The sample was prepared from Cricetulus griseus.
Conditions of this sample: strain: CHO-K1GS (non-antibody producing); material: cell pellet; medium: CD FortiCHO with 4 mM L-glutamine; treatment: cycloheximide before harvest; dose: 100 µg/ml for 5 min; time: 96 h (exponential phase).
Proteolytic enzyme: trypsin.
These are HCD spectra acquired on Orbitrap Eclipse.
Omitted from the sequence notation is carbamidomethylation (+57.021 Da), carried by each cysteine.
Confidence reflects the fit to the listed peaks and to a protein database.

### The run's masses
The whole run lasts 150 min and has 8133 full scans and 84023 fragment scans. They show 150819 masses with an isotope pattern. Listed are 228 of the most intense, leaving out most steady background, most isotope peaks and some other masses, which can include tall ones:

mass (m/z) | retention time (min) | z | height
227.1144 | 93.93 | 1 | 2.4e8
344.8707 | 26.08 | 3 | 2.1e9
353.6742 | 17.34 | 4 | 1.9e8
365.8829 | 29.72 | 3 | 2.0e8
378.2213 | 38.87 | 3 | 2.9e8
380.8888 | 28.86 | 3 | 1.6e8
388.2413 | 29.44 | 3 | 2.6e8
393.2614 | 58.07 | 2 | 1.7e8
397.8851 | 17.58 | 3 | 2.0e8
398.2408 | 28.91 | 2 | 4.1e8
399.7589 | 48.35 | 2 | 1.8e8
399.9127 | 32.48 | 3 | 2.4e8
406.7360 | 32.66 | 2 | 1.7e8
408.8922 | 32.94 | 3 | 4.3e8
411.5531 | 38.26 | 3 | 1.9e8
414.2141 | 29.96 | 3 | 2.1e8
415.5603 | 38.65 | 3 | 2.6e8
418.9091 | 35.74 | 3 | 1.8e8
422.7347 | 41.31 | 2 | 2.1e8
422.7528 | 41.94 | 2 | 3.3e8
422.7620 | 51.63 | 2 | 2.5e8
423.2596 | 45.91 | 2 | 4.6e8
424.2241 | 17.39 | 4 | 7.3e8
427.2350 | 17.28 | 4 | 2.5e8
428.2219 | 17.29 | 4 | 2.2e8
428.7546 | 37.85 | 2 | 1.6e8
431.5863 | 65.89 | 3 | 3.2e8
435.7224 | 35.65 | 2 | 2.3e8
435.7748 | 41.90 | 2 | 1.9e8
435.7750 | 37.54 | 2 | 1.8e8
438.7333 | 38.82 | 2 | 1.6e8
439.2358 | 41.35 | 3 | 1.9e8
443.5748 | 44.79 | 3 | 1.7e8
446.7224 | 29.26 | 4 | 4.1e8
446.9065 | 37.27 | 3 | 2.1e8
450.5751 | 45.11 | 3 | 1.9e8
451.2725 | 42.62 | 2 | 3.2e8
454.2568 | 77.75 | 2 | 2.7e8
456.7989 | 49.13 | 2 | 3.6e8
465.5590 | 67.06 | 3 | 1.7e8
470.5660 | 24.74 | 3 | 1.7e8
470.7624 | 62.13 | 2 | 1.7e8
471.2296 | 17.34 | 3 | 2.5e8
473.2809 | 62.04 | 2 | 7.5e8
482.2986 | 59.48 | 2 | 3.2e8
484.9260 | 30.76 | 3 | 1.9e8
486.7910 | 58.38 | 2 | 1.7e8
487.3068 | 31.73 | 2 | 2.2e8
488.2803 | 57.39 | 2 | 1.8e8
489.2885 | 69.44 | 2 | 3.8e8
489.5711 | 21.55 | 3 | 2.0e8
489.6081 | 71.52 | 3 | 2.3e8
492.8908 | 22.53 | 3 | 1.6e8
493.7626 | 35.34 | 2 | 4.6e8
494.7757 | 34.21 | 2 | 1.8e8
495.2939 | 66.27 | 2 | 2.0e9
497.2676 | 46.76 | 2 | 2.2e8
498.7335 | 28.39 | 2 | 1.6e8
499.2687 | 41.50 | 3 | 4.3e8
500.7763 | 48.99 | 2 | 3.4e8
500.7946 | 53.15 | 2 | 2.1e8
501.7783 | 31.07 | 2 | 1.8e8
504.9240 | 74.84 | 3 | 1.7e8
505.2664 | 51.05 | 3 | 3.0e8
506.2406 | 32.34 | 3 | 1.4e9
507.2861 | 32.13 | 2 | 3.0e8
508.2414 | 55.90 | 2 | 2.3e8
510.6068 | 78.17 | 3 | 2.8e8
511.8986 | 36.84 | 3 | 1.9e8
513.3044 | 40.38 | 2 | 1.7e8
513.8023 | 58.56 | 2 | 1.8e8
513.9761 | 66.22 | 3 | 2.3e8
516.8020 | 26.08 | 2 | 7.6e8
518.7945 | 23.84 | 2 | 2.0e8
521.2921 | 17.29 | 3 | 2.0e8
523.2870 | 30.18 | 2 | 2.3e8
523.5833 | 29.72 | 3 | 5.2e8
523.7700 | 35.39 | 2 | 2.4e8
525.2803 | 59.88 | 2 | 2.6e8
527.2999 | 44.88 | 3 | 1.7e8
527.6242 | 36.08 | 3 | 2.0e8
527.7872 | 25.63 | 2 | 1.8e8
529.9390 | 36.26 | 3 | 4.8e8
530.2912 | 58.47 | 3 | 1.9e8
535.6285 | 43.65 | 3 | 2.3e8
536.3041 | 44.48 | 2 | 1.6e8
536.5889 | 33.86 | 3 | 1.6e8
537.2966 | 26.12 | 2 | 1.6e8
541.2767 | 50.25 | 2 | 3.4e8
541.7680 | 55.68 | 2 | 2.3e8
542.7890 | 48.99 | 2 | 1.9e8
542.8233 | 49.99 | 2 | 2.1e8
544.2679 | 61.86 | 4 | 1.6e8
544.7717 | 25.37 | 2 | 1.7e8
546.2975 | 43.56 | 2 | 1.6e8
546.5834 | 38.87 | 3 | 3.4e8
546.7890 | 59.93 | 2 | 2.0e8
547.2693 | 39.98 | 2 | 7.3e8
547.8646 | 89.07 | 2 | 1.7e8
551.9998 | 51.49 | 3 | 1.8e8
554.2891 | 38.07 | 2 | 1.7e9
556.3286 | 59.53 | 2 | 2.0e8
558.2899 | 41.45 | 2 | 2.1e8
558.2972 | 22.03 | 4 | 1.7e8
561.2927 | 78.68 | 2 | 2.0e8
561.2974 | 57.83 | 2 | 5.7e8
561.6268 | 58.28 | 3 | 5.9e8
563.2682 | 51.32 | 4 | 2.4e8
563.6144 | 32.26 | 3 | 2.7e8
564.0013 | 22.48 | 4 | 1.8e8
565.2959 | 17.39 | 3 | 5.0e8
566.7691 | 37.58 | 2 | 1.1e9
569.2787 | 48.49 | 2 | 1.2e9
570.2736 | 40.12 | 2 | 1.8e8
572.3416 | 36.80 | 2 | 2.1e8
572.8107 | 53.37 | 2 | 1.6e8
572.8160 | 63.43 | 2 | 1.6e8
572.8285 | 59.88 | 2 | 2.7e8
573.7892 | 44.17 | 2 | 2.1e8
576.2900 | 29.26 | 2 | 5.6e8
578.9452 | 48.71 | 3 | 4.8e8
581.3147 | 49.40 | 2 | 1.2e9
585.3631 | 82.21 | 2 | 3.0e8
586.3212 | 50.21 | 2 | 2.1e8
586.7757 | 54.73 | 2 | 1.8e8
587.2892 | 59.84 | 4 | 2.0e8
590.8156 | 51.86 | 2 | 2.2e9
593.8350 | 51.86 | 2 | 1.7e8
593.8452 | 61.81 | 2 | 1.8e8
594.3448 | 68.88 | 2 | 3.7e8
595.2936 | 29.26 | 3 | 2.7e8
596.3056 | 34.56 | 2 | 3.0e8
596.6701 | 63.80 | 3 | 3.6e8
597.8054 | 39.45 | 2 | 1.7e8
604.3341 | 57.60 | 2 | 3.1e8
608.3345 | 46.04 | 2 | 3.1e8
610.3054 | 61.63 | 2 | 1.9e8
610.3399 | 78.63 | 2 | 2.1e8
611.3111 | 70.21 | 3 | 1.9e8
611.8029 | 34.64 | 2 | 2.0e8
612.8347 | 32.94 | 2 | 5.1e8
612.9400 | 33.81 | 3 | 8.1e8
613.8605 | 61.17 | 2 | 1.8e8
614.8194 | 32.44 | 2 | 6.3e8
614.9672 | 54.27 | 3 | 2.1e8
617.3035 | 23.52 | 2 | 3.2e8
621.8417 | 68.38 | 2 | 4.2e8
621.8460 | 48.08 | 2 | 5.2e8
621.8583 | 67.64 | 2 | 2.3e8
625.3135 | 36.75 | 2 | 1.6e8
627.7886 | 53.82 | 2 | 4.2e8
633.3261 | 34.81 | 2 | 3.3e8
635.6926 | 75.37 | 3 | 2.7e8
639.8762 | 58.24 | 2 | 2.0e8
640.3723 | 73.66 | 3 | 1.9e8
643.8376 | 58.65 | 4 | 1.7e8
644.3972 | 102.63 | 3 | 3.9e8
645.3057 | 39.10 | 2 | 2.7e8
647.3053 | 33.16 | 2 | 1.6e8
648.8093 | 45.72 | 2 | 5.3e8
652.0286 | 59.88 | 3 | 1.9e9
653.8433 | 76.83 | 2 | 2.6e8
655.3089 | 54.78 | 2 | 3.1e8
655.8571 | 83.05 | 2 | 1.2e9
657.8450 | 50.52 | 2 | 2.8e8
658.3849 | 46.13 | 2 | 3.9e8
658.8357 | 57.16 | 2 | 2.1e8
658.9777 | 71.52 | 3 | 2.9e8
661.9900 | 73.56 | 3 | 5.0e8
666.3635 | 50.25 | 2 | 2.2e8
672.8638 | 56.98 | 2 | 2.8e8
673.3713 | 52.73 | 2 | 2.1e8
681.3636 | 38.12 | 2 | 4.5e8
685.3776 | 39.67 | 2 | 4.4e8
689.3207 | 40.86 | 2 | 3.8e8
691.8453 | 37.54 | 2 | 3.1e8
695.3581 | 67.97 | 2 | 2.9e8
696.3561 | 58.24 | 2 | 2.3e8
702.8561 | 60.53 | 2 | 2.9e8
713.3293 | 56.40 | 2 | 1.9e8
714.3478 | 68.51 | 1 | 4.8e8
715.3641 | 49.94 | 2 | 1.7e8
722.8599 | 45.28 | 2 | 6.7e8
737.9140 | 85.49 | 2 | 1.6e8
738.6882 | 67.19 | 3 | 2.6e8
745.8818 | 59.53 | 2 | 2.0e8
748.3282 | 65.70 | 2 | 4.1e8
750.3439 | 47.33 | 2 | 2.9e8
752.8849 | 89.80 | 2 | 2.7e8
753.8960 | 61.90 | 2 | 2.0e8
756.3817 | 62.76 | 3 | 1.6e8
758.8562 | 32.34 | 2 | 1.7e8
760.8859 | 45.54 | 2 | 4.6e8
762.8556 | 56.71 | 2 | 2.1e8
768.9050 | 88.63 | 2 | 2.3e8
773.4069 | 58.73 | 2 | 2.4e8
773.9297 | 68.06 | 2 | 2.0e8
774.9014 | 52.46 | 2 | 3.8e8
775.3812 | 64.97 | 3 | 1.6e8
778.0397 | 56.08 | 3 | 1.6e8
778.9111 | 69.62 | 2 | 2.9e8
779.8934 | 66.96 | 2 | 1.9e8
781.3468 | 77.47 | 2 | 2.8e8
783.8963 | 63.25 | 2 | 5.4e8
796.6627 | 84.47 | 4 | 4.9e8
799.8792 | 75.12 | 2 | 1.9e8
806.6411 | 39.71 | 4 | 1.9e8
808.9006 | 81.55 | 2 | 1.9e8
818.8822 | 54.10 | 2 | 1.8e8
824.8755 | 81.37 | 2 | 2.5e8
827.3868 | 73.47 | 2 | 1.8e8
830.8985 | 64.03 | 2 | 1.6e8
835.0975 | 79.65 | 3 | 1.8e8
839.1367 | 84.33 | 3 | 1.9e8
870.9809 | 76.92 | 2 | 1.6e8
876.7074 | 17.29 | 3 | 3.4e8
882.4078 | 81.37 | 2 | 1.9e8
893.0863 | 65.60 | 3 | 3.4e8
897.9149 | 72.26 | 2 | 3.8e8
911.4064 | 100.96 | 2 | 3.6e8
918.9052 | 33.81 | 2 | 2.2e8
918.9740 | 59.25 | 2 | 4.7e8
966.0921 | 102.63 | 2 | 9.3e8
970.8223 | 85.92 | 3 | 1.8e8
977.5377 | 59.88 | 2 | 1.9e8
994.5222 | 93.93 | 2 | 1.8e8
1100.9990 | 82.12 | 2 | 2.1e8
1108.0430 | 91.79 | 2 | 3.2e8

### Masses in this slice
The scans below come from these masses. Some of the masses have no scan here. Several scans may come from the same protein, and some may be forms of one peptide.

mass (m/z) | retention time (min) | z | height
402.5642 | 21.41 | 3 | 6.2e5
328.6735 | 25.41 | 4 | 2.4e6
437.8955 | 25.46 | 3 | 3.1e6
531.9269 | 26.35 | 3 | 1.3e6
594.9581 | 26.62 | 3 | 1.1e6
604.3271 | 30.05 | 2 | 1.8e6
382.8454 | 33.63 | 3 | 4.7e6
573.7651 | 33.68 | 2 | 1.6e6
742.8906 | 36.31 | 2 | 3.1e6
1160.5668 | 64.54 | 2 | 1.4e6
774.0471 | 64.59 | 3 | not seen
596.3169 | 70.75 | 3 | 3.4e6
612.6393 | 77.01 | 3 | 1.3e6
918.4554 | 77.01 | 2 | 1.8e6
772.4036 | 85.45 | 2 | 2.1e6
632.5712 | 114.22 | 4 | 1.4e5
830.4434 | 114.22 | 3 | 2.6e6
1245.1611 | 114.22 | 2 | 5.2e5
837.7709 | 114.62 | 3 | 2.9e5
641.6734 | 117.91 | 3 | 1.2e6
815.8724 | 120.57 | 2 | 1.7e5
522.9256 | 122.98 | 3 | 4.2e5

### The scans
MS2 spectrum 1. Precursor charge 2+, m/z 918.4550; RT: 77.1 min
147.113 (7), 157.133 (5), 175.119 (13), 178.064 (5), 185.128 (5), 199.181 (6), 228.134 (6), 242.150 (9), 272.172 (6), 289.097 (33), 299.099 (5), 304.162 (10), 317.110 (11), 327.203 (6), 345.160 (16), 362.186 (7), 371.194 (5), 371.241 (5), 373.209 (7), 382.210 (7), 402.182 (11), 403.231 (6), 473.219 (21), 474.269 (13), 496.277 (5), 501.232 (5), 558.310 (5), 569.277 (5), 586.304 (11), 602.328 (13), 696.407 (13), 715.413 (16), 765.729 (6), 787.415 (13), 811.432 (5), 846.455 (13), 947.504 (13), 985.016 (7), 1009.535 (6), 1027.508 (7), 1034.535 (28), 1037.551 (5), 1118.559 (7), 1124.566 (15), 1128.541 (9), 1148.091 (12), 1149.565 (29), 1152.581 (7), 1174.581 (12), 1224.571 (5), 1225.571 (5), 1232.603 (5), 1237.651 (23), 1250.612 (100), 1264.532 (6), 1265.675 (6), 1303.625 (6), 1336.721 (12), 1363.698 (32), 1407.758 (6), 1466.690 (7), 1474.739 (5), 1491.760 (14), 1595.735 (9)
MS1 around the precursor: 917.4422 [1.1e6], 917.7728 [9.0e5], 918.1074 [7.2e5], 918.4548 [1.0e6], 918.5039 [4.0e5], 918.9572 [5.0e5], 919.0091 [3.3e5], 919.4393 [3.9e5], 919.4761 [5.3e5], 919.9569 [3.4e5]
Candidate: ALCQITDSTMLQAVER [very strong, 99%]
From: Coatomer subunit gamma (Copg1, G3HID3)
Marked peaks: [(1250.61, "y11"), (289.10, "int(CQ)"), (1363.70, "y12"), (1149.57, "y10"), (1034.54, "y9"), (473.22, "b4"), (345.16, "b3"), (715.41, "y6"), (1491.76, "y13"), (474.27, "y4"), (846.46, "y7"), (175.12, "y1"), (602.33, "y5"), (947.50, "y8"), (402.18, "int(LCQ)"), (586.30, "b5"), (304.16, "y2"), (242.15, "int(QI)"), (403.23, "y3"), (558.31, "a5"), (185.13, "b2"), (569.28, "b5-NH3"), (1474.74, "y13-NH3"), (157.13, "a2"), (1232.60, "y11-H2O")]
Another precursor seems to contribute: SNDLAVLDASNQISVYK, 2+, precursor 918.97. Ions: y1 147.11, b3 317.11, y4 496.28, b5 501.23, y9 1009.54, y10 1124.57, y11 1237.65, y12 1336.72, y13 1407.76

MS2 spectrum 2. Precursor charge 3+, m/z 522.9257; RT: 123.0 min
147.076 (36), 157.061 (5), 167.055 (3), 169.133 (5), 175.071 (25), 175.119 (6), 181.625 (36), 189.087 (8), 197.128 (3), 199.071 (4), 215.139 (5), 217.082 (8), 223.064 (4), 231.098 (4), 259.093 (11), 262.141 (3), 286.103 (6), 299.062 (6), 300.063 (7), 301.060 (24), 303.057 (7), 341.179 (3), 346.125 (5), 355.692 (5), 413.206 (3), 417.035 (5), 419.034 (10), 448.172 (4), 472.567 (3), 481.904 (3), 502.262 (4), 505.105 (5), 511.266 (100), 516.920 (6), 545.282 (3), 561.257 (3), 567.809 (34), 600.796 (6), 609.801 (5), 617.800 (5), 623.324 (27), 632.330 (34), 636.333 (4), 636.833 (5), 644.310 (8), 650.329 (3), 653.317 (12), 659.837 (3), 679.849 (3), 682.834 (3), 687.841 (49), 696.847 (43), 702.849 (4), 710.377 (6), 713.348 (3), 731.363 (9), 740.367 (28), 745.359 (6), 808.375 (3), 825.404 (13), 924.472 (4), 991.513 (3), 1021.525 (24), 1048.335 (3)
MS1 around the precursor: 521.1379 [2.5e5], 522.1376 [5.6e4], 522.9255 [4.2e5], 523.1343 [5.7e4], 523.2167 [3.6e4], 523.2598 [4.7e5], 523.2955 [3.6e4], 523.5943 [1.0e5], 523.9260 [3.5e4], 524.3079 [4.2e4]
Candidate: SSEELPVDIILASVG plus a calcium ion in place of two protons (+37.947 Da), site not determined [weak, 40%]; else something unlisted [weak, 60%]
From: Coatomer subunit gamma (Copg1, G3HID3), if the peptide is right
Marked peaks: [(147.08, "a2"), (175.07, "b2"), (1021.53, "y10"), (825.40, "y8"), (286.10, "b3-H2O"), (516.92, "parent-H2O³⁺"), (157.06, "b2-H2O"), (924.47, "y9"), (262.14, "y3")]

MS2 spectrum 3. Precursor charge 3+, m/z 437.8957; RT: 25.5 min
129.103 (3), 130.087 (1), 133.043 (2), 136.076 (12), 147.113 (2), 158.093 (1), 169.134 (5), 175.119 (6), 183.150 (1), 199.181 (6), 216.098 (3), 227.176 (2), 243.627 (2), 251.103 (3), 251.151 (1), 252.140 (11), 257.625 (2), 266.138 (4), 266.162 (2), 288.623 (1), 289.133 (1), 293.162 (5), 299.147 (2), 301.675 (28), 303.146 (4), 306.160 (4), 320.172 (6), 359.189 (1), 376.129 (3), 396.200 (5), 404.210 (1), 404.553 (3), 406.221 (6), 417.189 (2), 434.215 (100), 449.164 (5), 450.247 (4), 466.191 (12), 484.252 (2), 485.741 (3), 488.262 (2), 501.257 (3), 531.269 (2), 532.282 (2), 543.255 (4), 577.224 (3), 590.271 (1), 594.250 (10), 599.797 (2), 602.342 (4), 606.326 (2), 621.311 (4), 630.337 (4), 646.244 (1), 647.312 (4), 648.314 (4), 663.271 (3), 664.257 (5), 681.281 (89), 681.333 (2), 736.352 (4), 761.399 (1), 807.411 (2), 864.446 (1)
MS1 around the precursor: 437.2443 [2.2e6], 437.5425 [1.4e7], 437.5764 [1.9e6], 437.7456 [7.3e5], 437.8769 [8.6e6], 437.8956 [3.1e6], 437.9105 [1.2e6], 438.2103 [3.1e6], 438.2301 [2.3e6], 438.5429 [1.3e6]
Candidate: ILDYSVHAEHK [strong, 90%]
From: Protein canopy homolog 4 isoform X1 (Cnpy4, A0A9J7JPI0)
Marked peaks: [(136.08, "imm Y"), (199.18, "a2"), (543.26, "y9²⁺"), (621.31, "y5"), (129.10, "y1-H2O"), (485.74, "y8²⁺"), (807.41, "y7"), (266.16, "y2-H2O"), (147.11, "y1"), (599.80, "y10²⁺"), (227.18, "b2"), (484.25, "y4"), (130.09, "y1-NH3"), (404.21, "y7²⁺")]
Another precursor seems to contribute: YRNPVSQCMR, 3+, precursor 437.54. Ions: y1 175.12, y2 306.16, b2 320.17, b3 434.22, y3 466.19, b4 531.27, y4 594.25, b5 630.34, y5 681.28

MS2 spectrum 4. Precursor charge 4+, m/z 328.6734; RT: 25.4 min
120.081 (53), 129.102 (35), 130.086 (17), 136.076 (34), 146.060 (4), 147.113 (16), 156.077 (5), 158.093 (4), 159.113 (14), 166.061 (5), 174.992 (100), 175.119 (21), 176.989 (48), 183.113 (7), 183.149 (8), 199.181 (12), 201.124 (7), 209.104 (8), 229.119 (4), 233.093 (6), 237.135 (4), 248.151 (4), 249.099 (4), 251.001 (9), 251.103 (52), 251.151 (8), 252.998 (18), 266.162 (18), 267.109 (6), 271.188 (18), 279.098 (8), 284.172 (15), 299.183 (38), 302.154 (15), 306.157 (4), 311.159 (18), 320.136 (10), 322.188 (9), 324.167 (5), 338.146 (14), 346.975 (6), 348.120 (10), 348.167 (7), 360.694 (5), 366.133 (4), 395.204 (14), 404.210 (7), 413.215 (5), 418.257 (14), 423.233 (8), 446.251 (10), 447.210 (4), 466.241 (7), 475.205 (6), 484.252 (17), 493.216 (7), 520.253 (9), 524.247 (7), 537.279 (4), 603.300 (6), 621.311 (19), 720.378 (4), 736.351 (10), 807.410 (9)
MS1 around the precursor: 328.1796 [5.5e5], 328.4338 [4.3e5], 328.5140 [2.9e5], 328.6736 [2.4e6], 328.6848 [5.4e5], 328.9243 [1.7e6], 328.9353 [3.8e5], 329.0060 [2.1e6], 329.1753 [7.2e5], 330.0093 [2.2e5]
The same neutral mass as scan 3, in a different charge state and at about the same time. Recurring here: that scan's y1, y4, y5, y7 and y7²⁺.
Candidate: ILDYSVHAEHK [very strong, 99%]
From: Protein canopy homolog 4 isoform X1 (Cnpy4, A0A9J7JPI0)
Marked peaks: [(129.10, "y1-H2O"), (136.08, "imm Y"), (621.31, "y5"), (266.16, "y2-H2O"), (311.16, "y5²⁺"), (484.25, "y4"), (130.09, "y1-NH3"), (147.11, "y1"), (302.15, "y5-H2O²⁺"), (284.17, "y2"), (338.15, "int(HAE)"), (395.20, "y3-H2O"), (199.18, "a2"), (348.12, "int(DYS-H2O)"), (320.14, "int(HAE-H2O)"), (807.41, "y7"), (404.21, "y7²⁺"), (466.24, "y4-H2O"), (603.30, "y5-H2O"), (475.21, "int(HAEH)"), (324.17, "y8³⁺"), (360.69, "y6²⁺"), (413.22, "y3"), (366.13, "int(DYS)"), (720.38, "y6")]

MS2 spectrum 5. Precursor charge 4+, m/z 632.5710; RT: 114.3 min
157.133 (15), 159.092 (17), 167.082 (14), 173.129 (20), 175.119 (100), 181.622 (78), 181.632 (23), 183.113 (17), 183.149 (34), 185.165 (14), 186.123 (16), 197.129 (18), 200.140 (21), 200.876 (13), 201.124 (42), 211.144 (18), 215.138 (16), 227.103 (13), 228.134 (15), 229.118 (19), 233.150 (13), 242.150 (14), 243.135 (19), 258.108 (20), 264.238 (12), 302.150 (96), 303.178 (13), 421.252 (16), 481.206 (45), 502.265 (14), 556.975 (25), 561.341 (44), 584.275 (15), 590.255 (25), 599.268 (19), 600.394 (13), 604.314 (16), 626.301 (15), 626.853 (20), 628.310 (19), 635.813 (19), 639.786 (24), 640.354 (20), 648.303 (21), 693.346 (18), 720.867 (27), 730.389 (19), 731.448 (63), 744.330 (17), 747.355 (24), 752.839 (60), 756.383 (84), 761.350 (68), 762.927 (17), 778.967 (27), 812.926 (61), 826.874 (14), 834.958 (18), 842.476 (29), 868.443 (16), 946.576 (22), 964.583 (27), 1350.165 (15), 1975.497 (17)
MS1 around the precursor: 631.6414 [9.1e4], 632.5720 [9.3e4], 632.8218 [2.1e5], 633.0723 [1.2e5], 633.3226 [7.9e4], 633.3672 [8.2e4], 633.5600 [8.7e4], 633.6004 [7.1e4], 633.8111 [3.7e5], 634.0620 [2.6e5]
Candidate: QEIFQEQLAAVPEFQGLGPLFK and a calcium ion in place of two protons (+37.947 Da), position not fixed by the fragments [weak, 40%]; else something unlisted [weak, 60%]
From: Coatomer subunit gamma (Copg1, G3HID3), if the peptide is right
Marked peaks: [(756.38, "y14²⁺"), (731.45, "y7"), (812.93, "y15²⁺"), (561.34, "y5"), (842.48, "y8-NH3"), (720.87, "y13²⁺"), (258.11, "b2"), (628.31, "parent-NH3⁴⁺"), (635.81, "y11²⁺"), (868.44, "y16-NH3²⁺"), (228.13, "int(GLG)"), (242.15, "int(AAV)")]

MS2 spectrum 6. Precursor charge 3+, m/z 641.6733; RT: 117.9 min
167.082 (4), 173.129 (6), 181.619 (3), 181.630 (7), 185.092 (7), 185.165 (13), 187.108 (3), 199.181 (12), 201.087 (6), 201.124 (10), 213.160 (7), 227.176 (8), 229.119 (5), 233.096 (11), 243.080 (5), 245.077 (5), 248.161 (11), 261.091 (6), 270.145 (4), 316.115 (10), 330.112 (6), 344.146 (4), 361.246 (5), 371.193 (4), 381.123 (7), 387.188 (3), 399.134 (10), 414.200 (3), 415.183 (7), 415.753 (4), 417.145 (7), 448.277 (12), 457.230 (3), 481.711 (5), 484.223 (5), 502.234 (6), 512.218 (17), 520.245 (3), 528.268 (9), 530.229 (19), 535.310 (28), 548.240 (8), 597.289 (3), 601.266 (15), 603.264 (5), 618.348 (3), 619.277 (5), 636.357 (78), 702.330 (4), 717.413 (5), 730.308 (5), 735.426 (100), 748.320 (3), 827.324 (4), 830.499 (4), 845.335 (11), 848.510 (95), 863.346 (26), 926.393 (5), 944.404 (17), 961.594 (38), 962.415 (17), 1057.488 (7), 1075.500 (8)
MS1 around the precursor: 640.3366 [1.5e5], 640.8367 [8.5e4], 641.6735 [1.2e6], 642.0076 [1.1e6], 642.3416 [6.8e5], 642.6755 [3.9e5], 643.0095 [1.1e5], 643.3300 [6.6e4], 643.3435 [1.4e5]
Candidate: EMSSIAEDVIIVTSSLTK [very strong, 99%]
From: Coatomer subunit gamma (Copg1, G3HID3)
Marked peaks: [(735.43, "y7"), (848.51, "y8"), (636.36, "y6"), (961.59, "y9"), (535.31, "y5"), (863.35, "b8"), (530.23, "b5-H2O"), (944.40, "b9-H2O"), (962.42, "b9"), (601.27, "b6-H2O"), (185.17, "int(VI-CO)"), (448.28, "y4"), (199.18, "int(II-CO)"), (233.10, "a2"), (248.16, "y2"), (845.34, "b8-H2O"), (316.12, "int(AED)"), (201.12, "int(SI)"), (1075.50, "b10"), (548.24, "b5"), (227.18, "int(II)"), (1057.49, "b10-H2O"), (417.15, "b4-H2O"), (213.16, "int(VI)"), (415.18, "int(AEDV)"), (261.09, "b2"), (173.13, "int(SI-CO)"), (330.11, "b3-H2O"), (201.09, "int(AE)"), (717.41, "y7-H2O"), (361.25, "y3"), (243.08, "b2-H2O"), (245.08, "int(ED)"), (619.28, "b6"), (730.31, "b7-H2O"), (830.50, "y8-H2O"), (415.75, "y8-H2O²⁺"), (344.15, "int(EDV)"), (520.25, "a5"), (618.35, "y6-H2O"), (457.23, "int(EDVI)"), (748.32, "b7")]

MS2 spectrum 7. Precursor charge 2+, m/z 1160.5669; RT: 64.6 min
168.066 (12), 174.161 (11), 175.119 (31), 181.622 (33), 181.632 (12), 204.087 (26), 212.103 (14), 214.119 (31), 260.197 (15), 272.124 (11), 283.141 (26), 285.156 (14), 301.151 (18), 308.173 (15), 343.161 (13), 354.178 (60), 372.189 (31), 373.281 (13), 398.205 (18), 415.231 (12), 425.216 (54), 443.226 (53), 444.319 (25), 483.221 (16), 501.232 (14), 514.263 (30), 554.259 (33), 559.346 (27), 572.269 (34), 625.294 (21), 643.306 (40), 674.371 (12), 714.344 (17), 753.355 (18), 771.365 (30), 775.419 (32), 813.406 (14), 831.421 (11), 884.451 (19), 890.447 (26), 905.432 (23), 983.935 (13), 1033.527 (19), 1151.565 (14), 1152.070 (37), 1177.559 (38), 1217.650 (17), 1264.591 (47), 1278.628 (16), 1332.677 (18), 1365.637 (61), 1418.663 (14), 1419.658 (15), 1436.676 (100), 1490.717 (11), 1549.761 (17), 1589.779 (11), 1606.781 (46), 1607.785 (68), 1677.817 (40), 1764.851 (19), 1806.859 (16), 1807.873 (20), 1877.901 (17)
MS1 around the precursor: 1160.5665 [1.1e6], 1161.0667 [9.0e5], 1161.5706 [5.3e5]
Candidate: AAAASAAEAGIATSGTEDTDDALLK [very strong, 99%]
From: a variant or close relative of 26S proteasome non-ATPase regulatory subunit 4 (H671_1g1430, A0A2Z6LPQ5)
Marked peaks: [(1436.68, "y14"), (1607.79, "y16 iso1"), (1365.64, "y13"), (354.18, "b5-H2O"), (425.22, "b6-H2O"), (443.23, "b6"), (1264.59, "y12"), (1606.78, "y16"), (643.31, "b8"), (1677.82, "y17"), (1177.56, "y11"), (1152.07, "parent-H2O²⁺ iso1"), (775.42, "y7"), (372.19, "b5"), (214.12, "b3"), (514.26, "b7"), (771.37, "b10"), (559.35, "y5"), (890.45, "y8"), (444.32, "y4"), (625.29, "b8-H2O"), (1807.87, "y18 iso1"), (884.45, "b11"), (301.15, "int(AAAS)"), (753.36, "b10-H2O"), (1549.76, "y15"), (714.34, "b9"), (1877.90, "y19"), (1806.86, "y18"), (1419.66, "y14-NH3"), (260.20, "y2"), (1418.66, "y14-H2O"), (285.16, "b4"), (1151.57, "parent-H2O²⁺"), (373.28, "y3"), (343.16, "int(AAEA)"), (415.23, "a6"), (674.37, "y6"), (272.12, "int(AAE)")]

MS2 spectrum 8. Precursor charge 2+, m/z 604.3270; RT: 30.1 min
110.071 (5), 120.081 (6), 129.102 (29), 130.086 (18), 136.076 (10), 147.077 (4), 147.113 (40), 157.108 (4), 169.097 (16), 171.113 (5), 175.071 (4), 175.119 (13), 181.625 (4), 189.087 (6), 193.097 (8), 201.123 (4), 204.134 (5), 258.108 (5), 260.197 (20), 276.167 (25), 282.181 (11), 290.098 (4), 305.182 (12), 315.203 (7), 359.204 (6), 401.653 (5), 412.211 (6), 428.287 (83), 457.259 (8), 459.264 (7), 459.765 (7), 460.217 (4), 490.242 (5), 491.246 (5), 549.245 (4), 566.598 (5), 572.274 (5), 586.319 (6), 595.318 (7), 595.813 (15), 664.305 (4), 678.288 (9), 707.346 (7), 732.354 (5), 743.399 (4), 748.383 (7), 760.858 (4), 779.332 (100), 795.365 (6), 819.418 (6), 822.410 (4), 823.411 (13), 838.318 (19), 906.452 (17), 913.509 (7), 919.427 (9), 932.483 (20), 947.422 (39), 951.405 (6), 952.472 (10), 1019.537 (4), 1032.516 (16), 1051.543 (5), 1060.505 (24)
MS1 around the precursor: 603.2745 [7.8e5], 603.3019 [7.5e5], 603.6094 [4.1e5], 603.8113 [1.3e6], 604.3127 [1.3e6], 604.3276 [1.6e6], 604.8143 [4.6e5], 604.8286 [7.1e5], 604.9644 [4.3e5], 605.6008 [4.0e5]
Candidate: RVPYSLSETR [strong, 90%]
From: Protein canopy homolog 4 isoform X1 (Cnpy4, A0A9J7JPI0)
Marked peaks: [(276.17, "y2"), (932.48, "b8"), (595.81, "parent-NH3²⁺"), (175.12, "y1"), (952.47, "y8"), (136.08, "imm Y"), (595.32, "parent-H2O²⁺"), (1051.54, "y9"), (157.11, "y1-H2O")]
Another precursor seems to contribute: SSDAFRDPAIK, 2+, precursor 603.81. Ions: y1 147.11, b2 175.07, y2 260.20, b3 290.10, y4 428.29, b6 664.31, b7 779.33, b9 947.42, b10 1060.51

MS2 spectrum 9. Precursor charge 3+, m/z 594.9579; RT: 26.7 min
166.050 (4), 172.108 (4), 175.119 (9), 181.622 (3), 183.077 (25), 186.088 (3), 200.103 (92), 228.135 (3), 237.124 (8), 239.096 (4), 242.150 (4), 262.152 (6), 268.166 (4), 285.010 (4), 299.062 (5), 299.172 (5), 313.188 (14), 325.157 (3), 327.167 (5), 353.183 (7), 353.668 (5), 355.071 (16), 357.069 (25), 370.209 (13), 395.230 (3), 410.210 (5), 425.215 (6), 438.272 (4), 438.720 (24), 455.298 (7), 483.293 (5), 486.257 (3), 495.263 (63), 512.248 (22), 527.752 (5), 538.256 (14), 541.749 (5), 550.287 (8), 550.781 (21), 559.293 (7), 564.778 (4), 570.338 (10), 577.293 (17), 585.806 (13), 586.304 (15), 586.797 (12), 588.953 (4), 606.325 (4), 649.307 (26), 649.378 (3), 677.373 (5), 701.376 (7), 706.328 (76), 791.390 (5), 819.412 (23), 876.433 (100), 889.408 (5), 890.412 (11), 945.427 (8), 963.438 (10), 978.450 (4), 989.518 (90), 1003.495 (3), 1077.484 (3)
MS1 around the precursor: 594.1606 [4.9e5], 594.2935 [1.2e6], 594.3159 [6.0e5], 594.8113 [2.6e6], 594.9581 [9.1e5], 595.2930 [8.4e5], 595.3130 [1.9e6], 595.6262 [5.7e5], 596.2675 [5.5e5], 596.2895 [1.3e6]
Candidate: RGGTVETEDHMGGIPAR [strong, 90%]
From: 26S proteasome non-ATPase regulatory subunit 4 (H671_1g1430, A0A2Z6LPQ5)
Marked peaks: [(570.34, "y6"), (175.12, "y1"), (945.43, "b9"), (701.38, "y7"), (541.75, "b10²⁺"), (588.95, "parent-H2O³⁺"), (172.11, "y3²⁺")]

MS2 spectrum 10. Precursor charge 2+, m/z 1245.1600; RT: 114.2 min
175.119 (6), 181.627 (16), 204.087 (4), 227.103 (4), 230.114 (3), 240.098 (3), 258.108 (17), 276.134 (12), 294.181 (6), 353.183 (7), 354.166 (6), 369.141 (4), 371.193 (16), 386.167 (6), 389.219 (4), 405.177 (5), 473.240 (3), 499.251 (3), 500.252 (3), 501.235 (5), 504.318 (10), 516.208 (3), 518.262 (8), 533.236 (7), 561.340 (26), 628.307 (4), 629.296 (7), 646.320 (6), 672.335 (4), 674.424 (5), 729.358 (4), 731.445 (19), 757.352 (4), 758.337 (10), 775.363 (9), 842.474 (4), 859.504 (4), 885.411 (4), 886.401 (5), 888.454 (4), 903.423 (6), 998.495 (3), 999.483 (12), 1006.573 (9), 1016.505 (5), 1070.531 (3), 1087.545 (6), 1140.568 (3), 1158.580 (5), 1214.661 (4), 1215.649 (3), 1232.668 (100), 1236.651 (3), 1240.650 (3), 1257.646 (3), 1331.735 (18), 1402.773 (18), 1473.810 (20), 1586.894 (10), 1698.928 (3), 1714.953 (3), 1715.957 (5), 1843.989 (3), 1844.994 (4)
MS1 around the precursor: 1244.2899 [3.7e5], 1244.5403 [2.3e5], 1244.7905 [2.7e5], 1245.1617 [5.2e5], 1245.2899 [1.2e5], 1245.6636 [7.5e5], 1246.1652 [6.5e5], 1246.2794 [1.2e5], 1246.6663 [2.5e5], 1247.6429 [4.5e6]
Candidate: QEIFQEQLAAVPEFQGLGPLFK [very strong, 99%]
From: Coatomer subunit gamma (Copg1, G3HID3)
Marked peaks: [(1232.67, "y11"), (561.34, "y5"), (1473.81, "y14"), (731.45, "y7"), (1331.74, "y12"), (1402.77, "y13"), (258.11, "b2"), (371.19, "b3"), (999.48, "b8-NH3"), (276.13, "int(FQ)"), (1586.89, "y15"), (504.32, "y4"), (758.34, "b6-NH3"), (775.36, "b6"), (1006.57, "y9"), (518.26, "b4"), (533.24, "int(FQEQ)"), (629.30, "b5-NH3"), (353.18, "b3-H2O"), (646.32, "b5"), (386.17, "int(QEQ)"), (294.18, "y2"), (1087.55, "b9"), (903.42, "b7"), (354.17, "b3-NH3"), (1016.51, "b8"), (405.18, "int(FQE)"), (674.42, "y6"), (886.40, "b7-NH3"), (501.24, "b4-NH3"), (1715.96, "y16 iso1"), (1158.58, "b10"), (1844.99, "y17 iso1"), (757.35, "b6-H2O"), (389.22, "int(IFQ)"), (885.41, "b7-H2O"), (1214.66, "y11-H2O"), (628.31, "b5-H2O"), (227.10, "int(PE)"), (672.34, "int(PEFQGL)"), (842.47, "y8-NH3"), (859.50, "y8"), (1215.65, "y11-NH3"), (998.50, "b8-H2O"), (1714.95, "y16"), (1843.99, "y17"), (500.25, "b4-H2O"), (240.10, "b2-H2O"), (1257.65, "b11"), (1236.65, "parent-NH3²⁺"), (230.11, "a2"), (1140.57, "b10-H2O"), (499.25, "int(QEQL)"), (473.24, "int(VPEF)")]

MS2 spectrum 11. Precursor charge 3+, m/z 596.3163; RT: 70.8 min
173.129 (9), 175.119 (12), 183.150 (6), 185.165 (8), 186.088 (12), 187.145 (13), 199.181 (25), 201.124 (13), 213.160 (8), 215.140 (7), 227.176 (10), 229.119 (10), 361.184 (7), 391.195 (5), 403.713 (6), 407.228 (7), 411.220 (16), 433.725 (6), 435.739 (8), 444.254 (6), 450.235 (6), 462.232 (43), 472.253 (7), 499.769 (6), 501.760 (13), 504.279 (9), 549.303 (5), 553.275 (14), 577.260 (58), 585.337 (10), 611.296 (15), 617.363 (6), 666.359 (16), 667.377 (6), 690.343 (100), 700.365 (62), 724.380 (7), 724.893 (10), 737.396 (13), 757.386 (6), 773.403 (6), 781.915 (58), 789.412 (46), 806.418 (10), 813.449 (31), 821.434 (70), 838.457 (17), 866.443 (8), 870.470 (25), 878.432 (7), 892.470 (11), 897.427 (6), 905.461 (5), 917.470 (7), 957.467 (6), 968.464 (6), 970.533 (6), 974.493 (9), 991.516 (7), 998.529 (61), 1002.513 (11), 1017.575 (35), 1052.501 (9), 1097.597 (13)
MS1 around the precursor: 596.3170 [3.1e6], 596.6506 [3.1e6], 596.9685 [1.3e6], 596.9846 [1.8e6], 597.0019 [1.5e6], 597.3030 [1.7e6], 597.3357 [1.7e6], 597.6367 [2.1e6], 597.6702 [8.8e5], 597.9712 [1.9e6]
Candidate: SREVLDLGQVLDTGER [very strong, 99%]
From: Protein canopy homolog 4 isoform X1 (Cnpy4, A0A9J7JPI0)
Marked peaks: [(690.34, "y6"), (700.37, "b6"), (998.53, "b9"), (577.26, "y5"), (789.41, "y7"), (462.23, "y4"), (813.45, "b7"), (870.47, "b8"), (201.12, "int(EV-CO)"), (1097.60, "b10"), (175.12, "y1"), (186.09, "int(GQ)"), (229.12, "int(EV)"), (585.34, "b5"), (974.49, "y9"), (185.17, "int(VL-CO)"), (213.16, "int(VL)"), (435.74, "b8²⁺"), (407.23, "b7²⁺"), (472.25, "b4"), (361.18, "y3"), (917.47, "y8"), (450.24, "y8-H2O²⁺"), (957.47, "y9-NH3"), (499.77, "b9²⁺"), (970.53, "a9"), (549.30, "b10²⁺")]
Another precursor seems to contribute: AHGSSILACAPLYSWR, 3+, precursor 596.97. Ions: b6 553.28, y4 611.30, b7 666.36, y5 724.38, b8 737.40, y6 821.43, y7 892.47, b9 897.43, b10 968.46, y8 1052.50

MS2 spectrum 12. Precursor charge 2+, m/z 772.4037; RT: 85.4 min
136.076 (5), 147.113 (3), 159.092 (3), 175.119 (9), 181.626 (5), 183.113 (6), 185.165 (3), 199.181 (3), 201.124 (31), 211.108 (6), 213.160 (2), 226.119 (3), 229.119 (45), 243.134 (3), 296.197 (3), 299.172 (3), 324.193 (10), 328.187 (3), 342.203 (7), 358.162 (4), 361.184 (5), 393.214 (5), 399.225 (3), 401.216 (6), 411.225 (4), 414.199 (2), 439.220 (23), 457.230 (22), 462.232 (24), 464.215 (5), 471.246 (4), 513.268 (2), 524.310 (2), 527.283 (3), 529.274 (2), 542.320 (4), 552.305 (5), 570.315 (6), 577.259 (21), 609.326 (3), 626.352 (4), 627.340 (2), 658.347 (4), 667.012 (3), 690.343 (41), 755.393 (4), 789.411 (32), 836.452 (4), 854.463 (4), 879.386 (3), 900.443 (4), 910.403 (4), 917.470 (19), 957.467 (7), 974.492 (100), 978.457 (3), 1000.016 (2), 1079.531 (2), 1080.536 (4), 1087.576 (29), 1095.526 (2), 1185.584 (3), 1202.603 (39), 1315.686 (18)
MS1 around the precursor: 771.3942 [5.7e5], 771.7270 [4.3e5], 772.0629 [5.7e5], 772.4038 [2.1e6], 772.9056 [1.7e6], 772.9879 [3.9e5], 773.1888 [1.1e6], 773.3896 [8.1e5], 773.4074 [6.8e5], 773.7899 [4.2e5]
Against scan 11, the neutral mass is about 243.13 Da lighter. Shared peaks include that scan's y1, y3, y4, y5, y6, y7, y8 and y9. Shifted by that mass: scan 11's b4 to 229.12 (b2 here), b5 to 342.20 (b3 here), b6 to 457.23 (b4 here), b7 to 570.32 (b5 here), b8 to 627.34 (b6 here).
Candidate: EVLDLGQVLDTGER [very strong, 99%]
From: Protein canopy homolog 4 isoform X1 (Cnpy4, A0A9J7JPI0)
Marked peaks: [(974.49, "y9"), (229.12, "b2"), (690.34, "y6"), (1202.60, "y11"), (789.41, "y7"), (201.12, "a2"), (1087.58, "y10"), (462.23, "y4"), (439.22, "b4-H2O"), (457.23, "b4"), (577.26, "y5"), (917.47, "y8"), (1315.69, "y12"), (324.19, "b3-H2O"), (175.12, "y1"), (342.20, "b3"), (957.47, "y9-NH3"), (211.11, "b2-H2O"), (570.32, "b5"), (361.18, "y3"), (552.31, "b5-H2O"), (836.45, "b8-H2O"), (854.46, "b8"), (542.32, "a5"), (658.35, "y12²⁺"), (755.39, "b7"), (900.44, "y8-NH3"), (328.19, "int(VLD)"), (609.33, "b6-H2O"), (299.17, "int(LGQ)"), (185.17, "int(VL-CO)"), (399.23, "int(LDLG)"), (1185.58, "y11-NH3"), (213.16, "int(VL)"), (414.20, "int(DLGQ)"), (627.34, "b6")]

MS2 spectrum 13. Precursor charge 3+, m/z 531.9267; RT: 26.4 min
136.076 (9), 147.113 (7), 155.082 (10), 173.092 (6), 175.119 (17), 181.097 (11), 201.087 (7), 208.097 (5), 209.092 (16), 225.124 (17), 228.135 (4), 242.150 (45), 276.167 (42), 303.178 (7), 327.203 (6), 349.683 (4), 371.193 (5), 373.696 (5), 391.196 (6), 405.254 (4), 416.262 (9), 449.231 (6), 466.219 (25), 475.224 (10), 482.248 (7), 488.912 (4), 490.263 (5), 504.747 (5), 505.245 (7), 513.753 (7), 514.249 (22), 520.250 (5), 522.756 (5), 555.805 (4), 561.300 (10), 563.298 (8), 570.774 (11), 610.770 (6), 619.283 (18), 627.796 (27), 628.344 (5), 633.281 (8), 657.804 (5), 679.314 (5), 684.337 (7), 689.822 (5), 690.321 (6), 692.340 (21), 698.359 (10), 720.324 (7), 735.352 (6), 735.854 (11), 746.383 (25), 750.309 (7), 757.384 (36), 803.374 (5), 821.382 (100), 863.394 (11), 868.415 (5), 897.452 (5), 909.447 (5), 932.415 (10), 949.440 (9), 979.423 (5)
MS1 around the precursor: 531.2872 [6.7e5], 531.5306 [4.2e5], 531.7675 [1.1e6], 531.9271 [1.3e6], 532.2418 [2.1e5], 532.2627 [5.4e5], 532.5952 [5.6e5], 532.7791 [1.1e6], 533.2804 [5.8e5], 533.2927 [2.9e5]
Candidate: EPINNEAQHAVDTR [very strong, 99%]
From: 26S proteasome non-ATPase regulatory subunit 4 (H671_1g1430, A0A2Z6LPQ5)
Marked peaks: [(276.17, "y2"), (627.80, "y11²⁺"), (619.28, "y11-NH3²⁺"), (175.12, "y1"), (209.09, "b2-H2O"), (570.77, "y10²⁺"), (561.30, "y5"), (698.36, "y6"), (684.34, "y12²⁺"), (513.75, "y9²⁺"), (391.20, "y3"), (449.23, "y8²⁺"), (504.75, "y9-H2O²⁺"), (490.26, "y4"), (897.45, "y8"), (349.68, "y6²⁺"), (488.91, "y13³⁺")]

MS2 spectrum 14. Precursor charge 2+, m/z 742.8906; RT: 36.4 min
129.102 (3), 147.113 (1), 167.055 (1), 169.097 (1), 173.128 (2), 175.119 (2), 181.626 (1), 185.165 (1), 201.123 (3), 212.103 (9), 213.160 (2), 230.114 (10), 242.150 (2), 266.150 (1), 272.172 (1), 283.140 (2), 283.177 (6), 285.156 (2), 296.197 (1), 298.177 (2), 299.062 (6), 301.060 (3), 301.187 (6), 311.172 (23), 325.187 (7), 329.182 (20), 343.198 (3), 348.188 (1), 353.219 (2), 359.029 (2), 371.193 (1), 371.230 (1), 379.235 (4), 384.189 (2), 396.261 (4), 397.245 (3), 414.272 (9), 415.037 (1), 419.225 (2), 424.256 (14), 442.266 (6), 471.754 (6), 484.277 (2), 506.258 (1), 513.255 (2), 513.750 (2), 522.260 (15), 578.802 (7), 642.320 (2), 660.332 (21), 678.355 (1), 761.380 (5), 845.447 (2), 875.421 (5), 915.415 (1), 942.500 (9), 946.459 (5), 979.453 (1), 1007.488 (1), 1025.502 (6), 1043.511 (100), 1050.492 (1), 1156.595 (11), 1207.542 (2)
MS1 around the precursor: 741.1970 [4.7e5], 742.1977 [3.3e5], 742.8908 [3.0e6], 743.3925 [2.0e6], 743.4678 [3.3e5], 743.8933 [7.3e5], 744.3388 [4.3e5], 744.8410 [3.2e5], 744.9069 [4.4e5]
Candidate: GATVLPANTPGSAGSGK [very strong, 99%]
From: Oxysterol-binding protein (A0A8C2QMY1)
Marked peaks: [(1043.51, "y12"), (311.17, "b4-H2O"), (660.33, "y8"), (329.18, "b4"), (522.26, "y12²⁺"), (424.26, "b5-H2O"), (1156.60, "y13"), (230.11, "b3"), (212.10, "b3-H2O"), (414.27, "a5"), (578.80, "y13²⁺"), (442.27, "b5"), (1025.50, "y12-H2O"), (301.19, "a4"), (946.46, "y11"), (761.38, "y9"), (875.42, "y10"), (129.10, "y1-H2O"), (201.12, "int(TV)"), (173.13, "int(TV-CO)"), (213.16, "int(VL)"), (384.19, "int(PANT)"), (513.26, "y12-H2O²⁺"), (513.75, "y12-NH3²⁺"), (642.32, "y8-H2O"), (283.14, "int(PAN)"), (419.23, "y5"), (348.19, "y4"), (169.10, "int(PA)"), (147.11, "y1"), (185.17, "int(VL-CO)"), (506.26, "y6")]

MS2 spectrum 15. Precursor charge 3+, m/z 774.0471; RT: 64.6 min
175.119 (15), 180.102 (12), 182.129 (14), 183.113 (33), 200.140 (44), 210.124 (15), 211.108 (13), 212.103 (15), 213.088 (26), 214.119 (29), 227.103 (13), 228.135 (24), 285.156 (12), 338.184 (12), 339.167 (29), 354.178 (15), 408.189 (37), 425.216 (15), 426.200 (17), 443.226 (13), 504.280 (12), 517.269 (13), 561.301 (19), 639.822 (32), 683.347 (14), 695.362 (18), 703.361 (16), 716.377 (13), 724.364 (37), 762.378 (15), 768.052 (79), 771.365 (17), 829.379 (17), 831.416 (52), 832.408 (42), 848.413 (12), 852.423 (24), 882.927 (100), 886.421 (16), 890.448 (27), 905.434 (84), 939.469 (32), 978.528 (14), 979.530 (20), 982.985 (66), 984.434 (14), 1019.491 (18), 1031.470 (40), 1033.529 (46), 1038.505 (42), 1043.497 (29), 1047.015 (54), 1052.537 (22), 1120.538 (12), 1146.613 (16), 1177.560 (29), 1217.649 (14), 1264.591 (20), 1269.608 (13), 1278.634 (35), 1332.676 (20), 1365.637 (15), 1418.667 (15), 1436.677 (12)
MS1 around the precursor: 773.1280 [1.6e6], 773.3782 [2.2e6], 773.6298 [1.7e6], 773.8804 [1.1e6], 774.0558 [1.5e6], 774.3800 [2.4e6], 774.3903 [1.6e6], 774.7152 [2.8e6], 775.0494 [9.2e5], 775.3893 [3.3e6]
The same neutral mass as scan 7, at another charge and at about the same time. Recurring here: that scan's b4, b6, b10, y8, y11, y12, y13 and y14.
Candidate: AAAASAAEAGIATSGTEDTDDALLK [strong, 90%]
From: a variant or close relative of 26S proteasome non-ATPase regulatory subunit 4 (H671_1g1430, A0A2Z6LPQ5)
Marked peaks: [(214.12, "b3"), (1177.56, "y11"), (890.45, "y8"), (1264.59, "y12"), (1019.49, "y9"), (771.37, "b10"), (1418.67, "y14-H2O"), (354.18, "b5-H2O"), (1365.64, "y13"), (425.22, "b6-H2O"), (443.23, "b6"), (1436.68, "y14"), (285.16, "b4"), (1120.54, "y10")]
Another precursor seems to contribute: VAHFTFQPDPESLQYGQTQK, 3+, precursor 774.38. Ions: y4 504.28, y5 561.30, b6 703.36, y6 724.36, b7 831.42, y7 852.42, b9 1043.50, y9 1052.54, y11 1278.63

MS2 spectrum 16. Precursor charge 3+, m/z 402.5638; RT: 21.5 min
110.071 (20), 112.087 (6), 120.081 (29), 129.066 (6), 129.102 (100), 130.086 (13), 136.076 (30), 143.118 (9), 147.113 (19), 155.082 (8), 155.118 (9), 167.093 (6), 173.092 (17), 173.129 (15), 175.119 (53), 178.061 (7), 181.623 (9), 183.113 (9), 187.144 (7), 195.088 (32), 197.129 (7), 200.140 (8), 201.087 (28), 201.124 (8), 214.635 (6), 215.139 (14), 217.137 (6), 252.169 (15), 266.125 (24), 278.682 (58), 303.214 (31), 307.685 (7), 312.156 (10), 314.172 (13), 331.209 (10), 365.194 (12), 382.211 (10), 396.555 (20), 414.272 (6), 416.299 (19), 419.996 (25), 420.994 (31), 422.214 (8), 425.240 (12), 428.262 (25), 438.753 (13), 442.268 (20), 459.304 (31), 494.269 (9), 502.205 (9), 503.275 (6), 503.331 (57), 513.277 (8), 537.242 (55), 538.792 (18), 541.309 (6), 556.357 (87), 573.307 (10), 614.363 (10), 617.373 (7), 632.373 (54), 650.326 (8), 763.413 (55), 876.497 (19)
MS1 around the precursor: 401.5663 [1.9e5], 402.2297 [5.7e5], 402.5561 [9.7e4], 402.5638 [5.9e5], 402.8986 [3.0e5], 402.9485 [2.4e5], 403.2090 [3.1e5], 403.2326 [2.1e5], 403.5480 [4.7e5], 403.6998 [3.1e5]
Candidate: unassigned
Seems to contain ions of: KAEIMESIKR, 3+, precursor 402.23. Ions: y1 175.12, b2 200.14, y2 303.21, y3 416.30, b4 442.27, y4 503.33, b5 573.31, y5 632.37, y6 763.41, y7 876.50

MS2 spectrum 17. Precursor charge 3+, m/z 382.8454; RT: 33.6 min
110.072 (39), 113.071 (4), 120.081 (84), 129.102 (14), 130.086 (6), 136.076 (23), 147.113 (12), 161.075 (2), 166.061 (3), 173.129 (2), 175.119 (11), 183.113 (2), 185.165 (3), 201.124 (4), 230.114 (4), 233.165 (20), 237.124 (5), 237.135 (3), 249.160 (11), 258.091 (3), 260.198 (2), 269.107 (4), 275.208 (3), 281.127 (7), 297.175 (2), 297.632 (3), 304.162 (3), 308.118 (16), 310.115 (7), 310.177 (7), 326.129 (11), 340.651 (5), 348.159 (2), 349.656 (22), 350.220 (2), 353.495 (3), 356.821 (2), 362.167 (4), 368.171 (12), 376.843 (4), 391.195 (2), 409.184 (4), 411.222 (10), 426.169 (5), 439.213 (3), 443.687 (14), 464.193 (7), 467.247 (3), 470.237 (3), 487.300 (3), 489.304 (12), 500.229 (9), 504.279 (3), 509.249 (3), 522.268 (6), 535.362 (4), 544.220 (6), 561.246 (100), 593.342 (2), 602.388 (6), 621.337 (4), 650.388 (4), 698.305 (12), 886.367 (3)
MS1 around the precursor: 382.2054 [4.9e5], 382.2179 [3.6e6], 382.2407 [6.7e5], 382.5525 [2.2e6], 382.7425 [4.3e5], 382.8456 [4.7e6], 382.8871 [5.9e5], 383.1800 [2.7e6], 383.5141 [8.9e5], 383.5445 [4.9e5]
Candidate: FLGMHPCER [very strong, 99%]
From: Coatomer subunit gamma (Copg1, G3HID3)
Marked peaks: [(561.25, "y4"), (120.08, "imm F"), (110.07, "imm H"), (349.66, "y5²⁺"), (233.17, "a2"), (443.69, "y7²⁺"), (698.31, "y5"), (175.12, "y1"), (326.13, "int(GMH)"), (500.23, "y8²⁺"), (281.13, "y4²⁺"), (464.19, "y3"), (544.22, "y4-NH3"), (340.65, "y5-H2O²⁺"), (376.84, "parent-H2O³⁺"), (269.11, "int(MH)"), (258.09, "int(PC)"), (439.21, "int(LGMH)"), (886.37, "y7"), (304.16, "y2")]
Another precursor seems to contribute: IVHGDVLTYK, 3+, precursor 382.22. Ions: y1 147.11, y2 310.18, b3 350.22, y3 411.22, b5 522.27, b6 621.34

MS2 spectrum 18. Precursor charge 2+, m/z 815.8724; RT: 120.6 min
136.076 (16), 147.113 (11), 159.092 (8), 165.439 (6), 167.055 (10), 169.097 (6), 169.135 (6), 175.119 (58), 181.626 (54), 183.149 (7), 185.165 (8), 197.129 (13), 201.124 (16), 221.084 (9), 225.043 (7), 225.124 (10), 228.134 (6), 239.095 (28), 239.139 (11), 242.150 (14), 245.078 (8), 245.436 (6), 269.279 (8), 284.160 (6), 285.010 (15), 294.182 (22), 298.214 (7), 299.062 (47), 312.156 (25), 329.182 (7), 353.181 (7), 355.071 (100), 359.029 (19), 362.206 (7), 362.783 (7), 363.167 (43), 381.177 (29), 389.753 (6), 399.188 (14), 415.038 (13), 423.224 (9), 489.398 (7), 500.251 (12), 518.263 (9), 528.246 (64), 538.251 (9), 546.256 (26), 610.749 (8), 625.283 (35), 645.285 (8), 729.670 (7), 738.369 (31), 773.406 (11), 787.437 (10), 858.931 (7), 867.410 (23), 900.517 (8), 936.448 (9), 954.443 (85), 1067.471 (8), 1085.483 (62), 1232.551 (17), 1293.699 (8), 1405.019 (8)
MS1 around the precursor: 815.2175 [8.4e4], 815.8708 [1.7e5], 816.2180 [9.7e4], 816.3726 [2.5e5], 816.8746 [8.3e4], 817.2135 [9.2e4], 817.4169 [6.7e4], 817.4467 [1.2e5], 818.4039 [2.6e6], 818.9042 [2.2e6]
Candidate: [Gln->pyro-Glu]-QISSFMSEISDEFK [very strong, 99%]
From: Coatomer subunit gamma (Copg1, G3HID3)
Marked peaks: [(954.44, "y8"), (528.25, "b5-H2O"), (1085.48, "y9"), (625.28, "y5"), (738.37, "y6"), (381.18, "b4-H2O"), (546.26, "b5"), (312.16, "b3"), (867.41, "y7"), (294.18, "y2"), (1232.55, "y10"), (201.12, "int(IS)"), (399.19, "b4"), (197.13, "a2"), (147.11, "y1"), (225.12, "b2"), (423.22, "y3"), (538.25, "y4"), (518.26, "a5"), (1067.47, "y9-H2O"), (245.08, "int(DE)"), (284.16, "a3")]

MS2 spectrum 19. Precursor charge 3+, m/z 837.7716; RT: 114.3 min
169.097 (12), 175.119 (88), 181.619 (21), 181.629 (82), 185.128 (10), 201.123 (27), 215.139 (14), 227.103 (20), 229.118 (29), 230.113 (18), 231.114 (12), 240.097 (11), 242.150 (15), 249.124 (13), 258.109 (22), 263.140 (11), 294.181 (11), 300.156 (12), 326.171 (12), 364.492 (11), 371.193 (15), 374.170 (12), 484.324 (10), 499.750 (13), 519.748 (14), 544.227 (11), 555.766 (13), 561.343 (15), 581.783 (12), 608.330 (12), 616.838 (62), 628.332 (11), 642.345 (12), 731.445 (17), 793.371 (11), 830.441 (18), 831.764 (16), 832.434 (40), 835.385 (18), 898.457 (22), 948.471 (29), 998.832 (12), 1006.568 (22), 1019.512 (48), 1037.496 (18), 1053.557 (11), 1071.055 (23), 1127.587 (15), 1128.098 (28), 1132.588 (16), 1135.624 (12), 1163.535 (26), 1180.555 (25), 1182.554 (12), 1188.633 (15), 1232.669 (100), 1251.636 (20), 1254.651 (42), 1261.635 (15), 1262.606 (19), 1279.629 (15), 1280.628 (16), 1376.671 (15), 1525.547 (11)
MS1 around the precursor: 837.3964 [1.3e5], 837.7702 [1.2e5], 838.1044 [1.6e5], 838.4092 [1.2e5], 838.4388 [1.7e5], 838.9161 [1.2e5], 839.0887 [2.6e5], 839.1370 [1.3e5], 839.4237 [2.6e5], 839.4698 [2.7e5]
Candidate: QEIFQEQLAAVPEFQGLGPLFK and a sodium ion in place of a proton (+21.982 Da), position not fixed by the fragments [weak, 40%]; else something unlisted [weak, 60%]
From: Coatomer subunit gamma (Copg1, G3HID3), if the peptide is right
Marked peaks: [(1232.67, "y11"), (616.84, "y11²⁺"), (1128.10, "y20²⁺ iso1"), (1163.54, "b10-NH3"), (1180.56, "b10"), (1071.06, "y19²⁺"), (258.11, "b2"), (1006.57, "y9"), (1251.64, "a11"), (1262.61, "b11-NH3"), (230.11, "a2"), (731.45, "y7"), (831.76, "parent-H2O³⁺"), (1280.63, "b11 iso1"), (1127.59, "y20²⁺"), (242.15, "int(AAV)"), (371.19, "b3"), (1279.63, "b11"), (561.34, "y5"), (1376.67, "b12"), (374.17, "int(PEF)"), (326.17, "int(VPE)"), (1135.62, "y10"), (608.33, "y11-NH3²⁺"), (240.10, "b2-H2O"), (294.18, "y2")]

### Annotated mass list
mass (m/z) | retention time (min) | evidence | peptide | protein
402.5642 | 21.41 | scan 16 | not assigned | -
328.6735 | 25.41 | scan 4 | ILDYSVHAEHK | Cnpy4
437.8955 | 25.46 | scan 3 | ILDYSVHAEHK | Cnpy4
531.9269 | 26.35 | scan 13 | EPINNEAQHAVDTR | 26S proteasome non-ATPase regulatory subunit 4 (A0A2Z6LPQ5)
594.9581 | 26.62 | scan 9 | RGGTVETEDHMGGIPAR | 26S proteasome non-ATPase regulatory subunit 4 (A0A2Z6LPQ5)
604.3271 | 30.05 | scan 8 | RVPYSLSETR | Cnpy4
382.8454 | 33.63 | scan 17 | FLGMHPCER | Copg1
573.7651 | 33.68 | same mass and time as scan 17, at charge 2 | FLGMHPCER | Copg1
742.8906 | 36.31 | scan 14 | GATVLPANTPGSAGSGK | Oxysterol-binding protein (A0A8C2QMY1)
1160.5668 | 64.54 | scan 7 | AAAASAAEAGIATSGTEDTDDALLK | a variant or close relative of 26S proteasome non-ATPase regulatory subunit 4 (A0A2Z6LPQ5)
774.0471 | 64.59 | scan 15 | AAAASAAEAGIATSGTEDTDDALLK | a variant or close relative of 26S proteasome non-ATPase regulatory subunit 4 (A0A2Z6LPQ5)
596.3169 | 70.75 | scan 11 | SREVLDLGQVLDTGER | Cnpy4
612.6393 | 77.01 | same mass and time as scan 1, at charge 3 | ALCQITDSTMLQAVER | Copg1
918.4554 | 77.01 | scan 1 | ALCQITDSTMLQAVER | Copg1
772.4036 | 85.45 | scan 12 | EVLDLGQVLDTGER | Cnpy4
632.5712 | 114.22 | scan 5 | QEIFQEQLAAVPEFQGLGPLFK, carrying a calcium ion in place of two protons (+37.947 Da) at an undetermined site (only a guess) | Copg1, if the peptide is right
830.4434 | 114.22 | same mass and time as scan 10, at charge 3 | QEIFQEQLAAVPEFQGLGPLFK | Copg1
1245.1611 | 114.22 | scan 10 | QEIFQEQLAAVPEFQGLGPLFK | Copg1
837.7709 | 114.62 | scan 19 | QEIFQEQLAAVPEFQGLGPLFK with a sodium ion in place of a proton (+21.982 Da) (unlocalised) (only a guess) | Copg1, if the peptide is right
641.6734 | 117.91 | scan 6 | EMSSIAEDVIIVTSSLTK | Copg1
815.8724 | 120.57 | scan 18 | [Gln->pyro-Glu]-QISSFMSEISDEFK | Copg1
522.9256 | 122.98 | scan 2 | SSEELPVDIILASVG with a calcium ion in place of two protons (+37.947 Da) (unlocalised) (only a guess) | Copg1, if the peptide is right

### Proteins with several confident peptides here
- Scans 1, 6, 10, 17 and 18: 5 peptides of Coatomer subunit gamma (Copg1, G3HID3). These scans cover residues 94-111, 127-142, 363-376, 610-631 and 807-815 of its 874 residues. Scans 2, 5 and 19 may belong here too.
- Scans 3, 4, 8, 11 and 12: 4 peptides of Protein canopy homolog 4 isoform X1 (Cnpy4, A0A9J7JPI0). These scans cover residues 64-79, 82-91 and 103-113 of its 242 residues.
- Scans 7, 9, 13 and 15: 3 peptides of 26S proteasome non-ATPase regulatory subunit 4 (H671_1g1430, A0A2Z6LPQ5) or of its close relatives.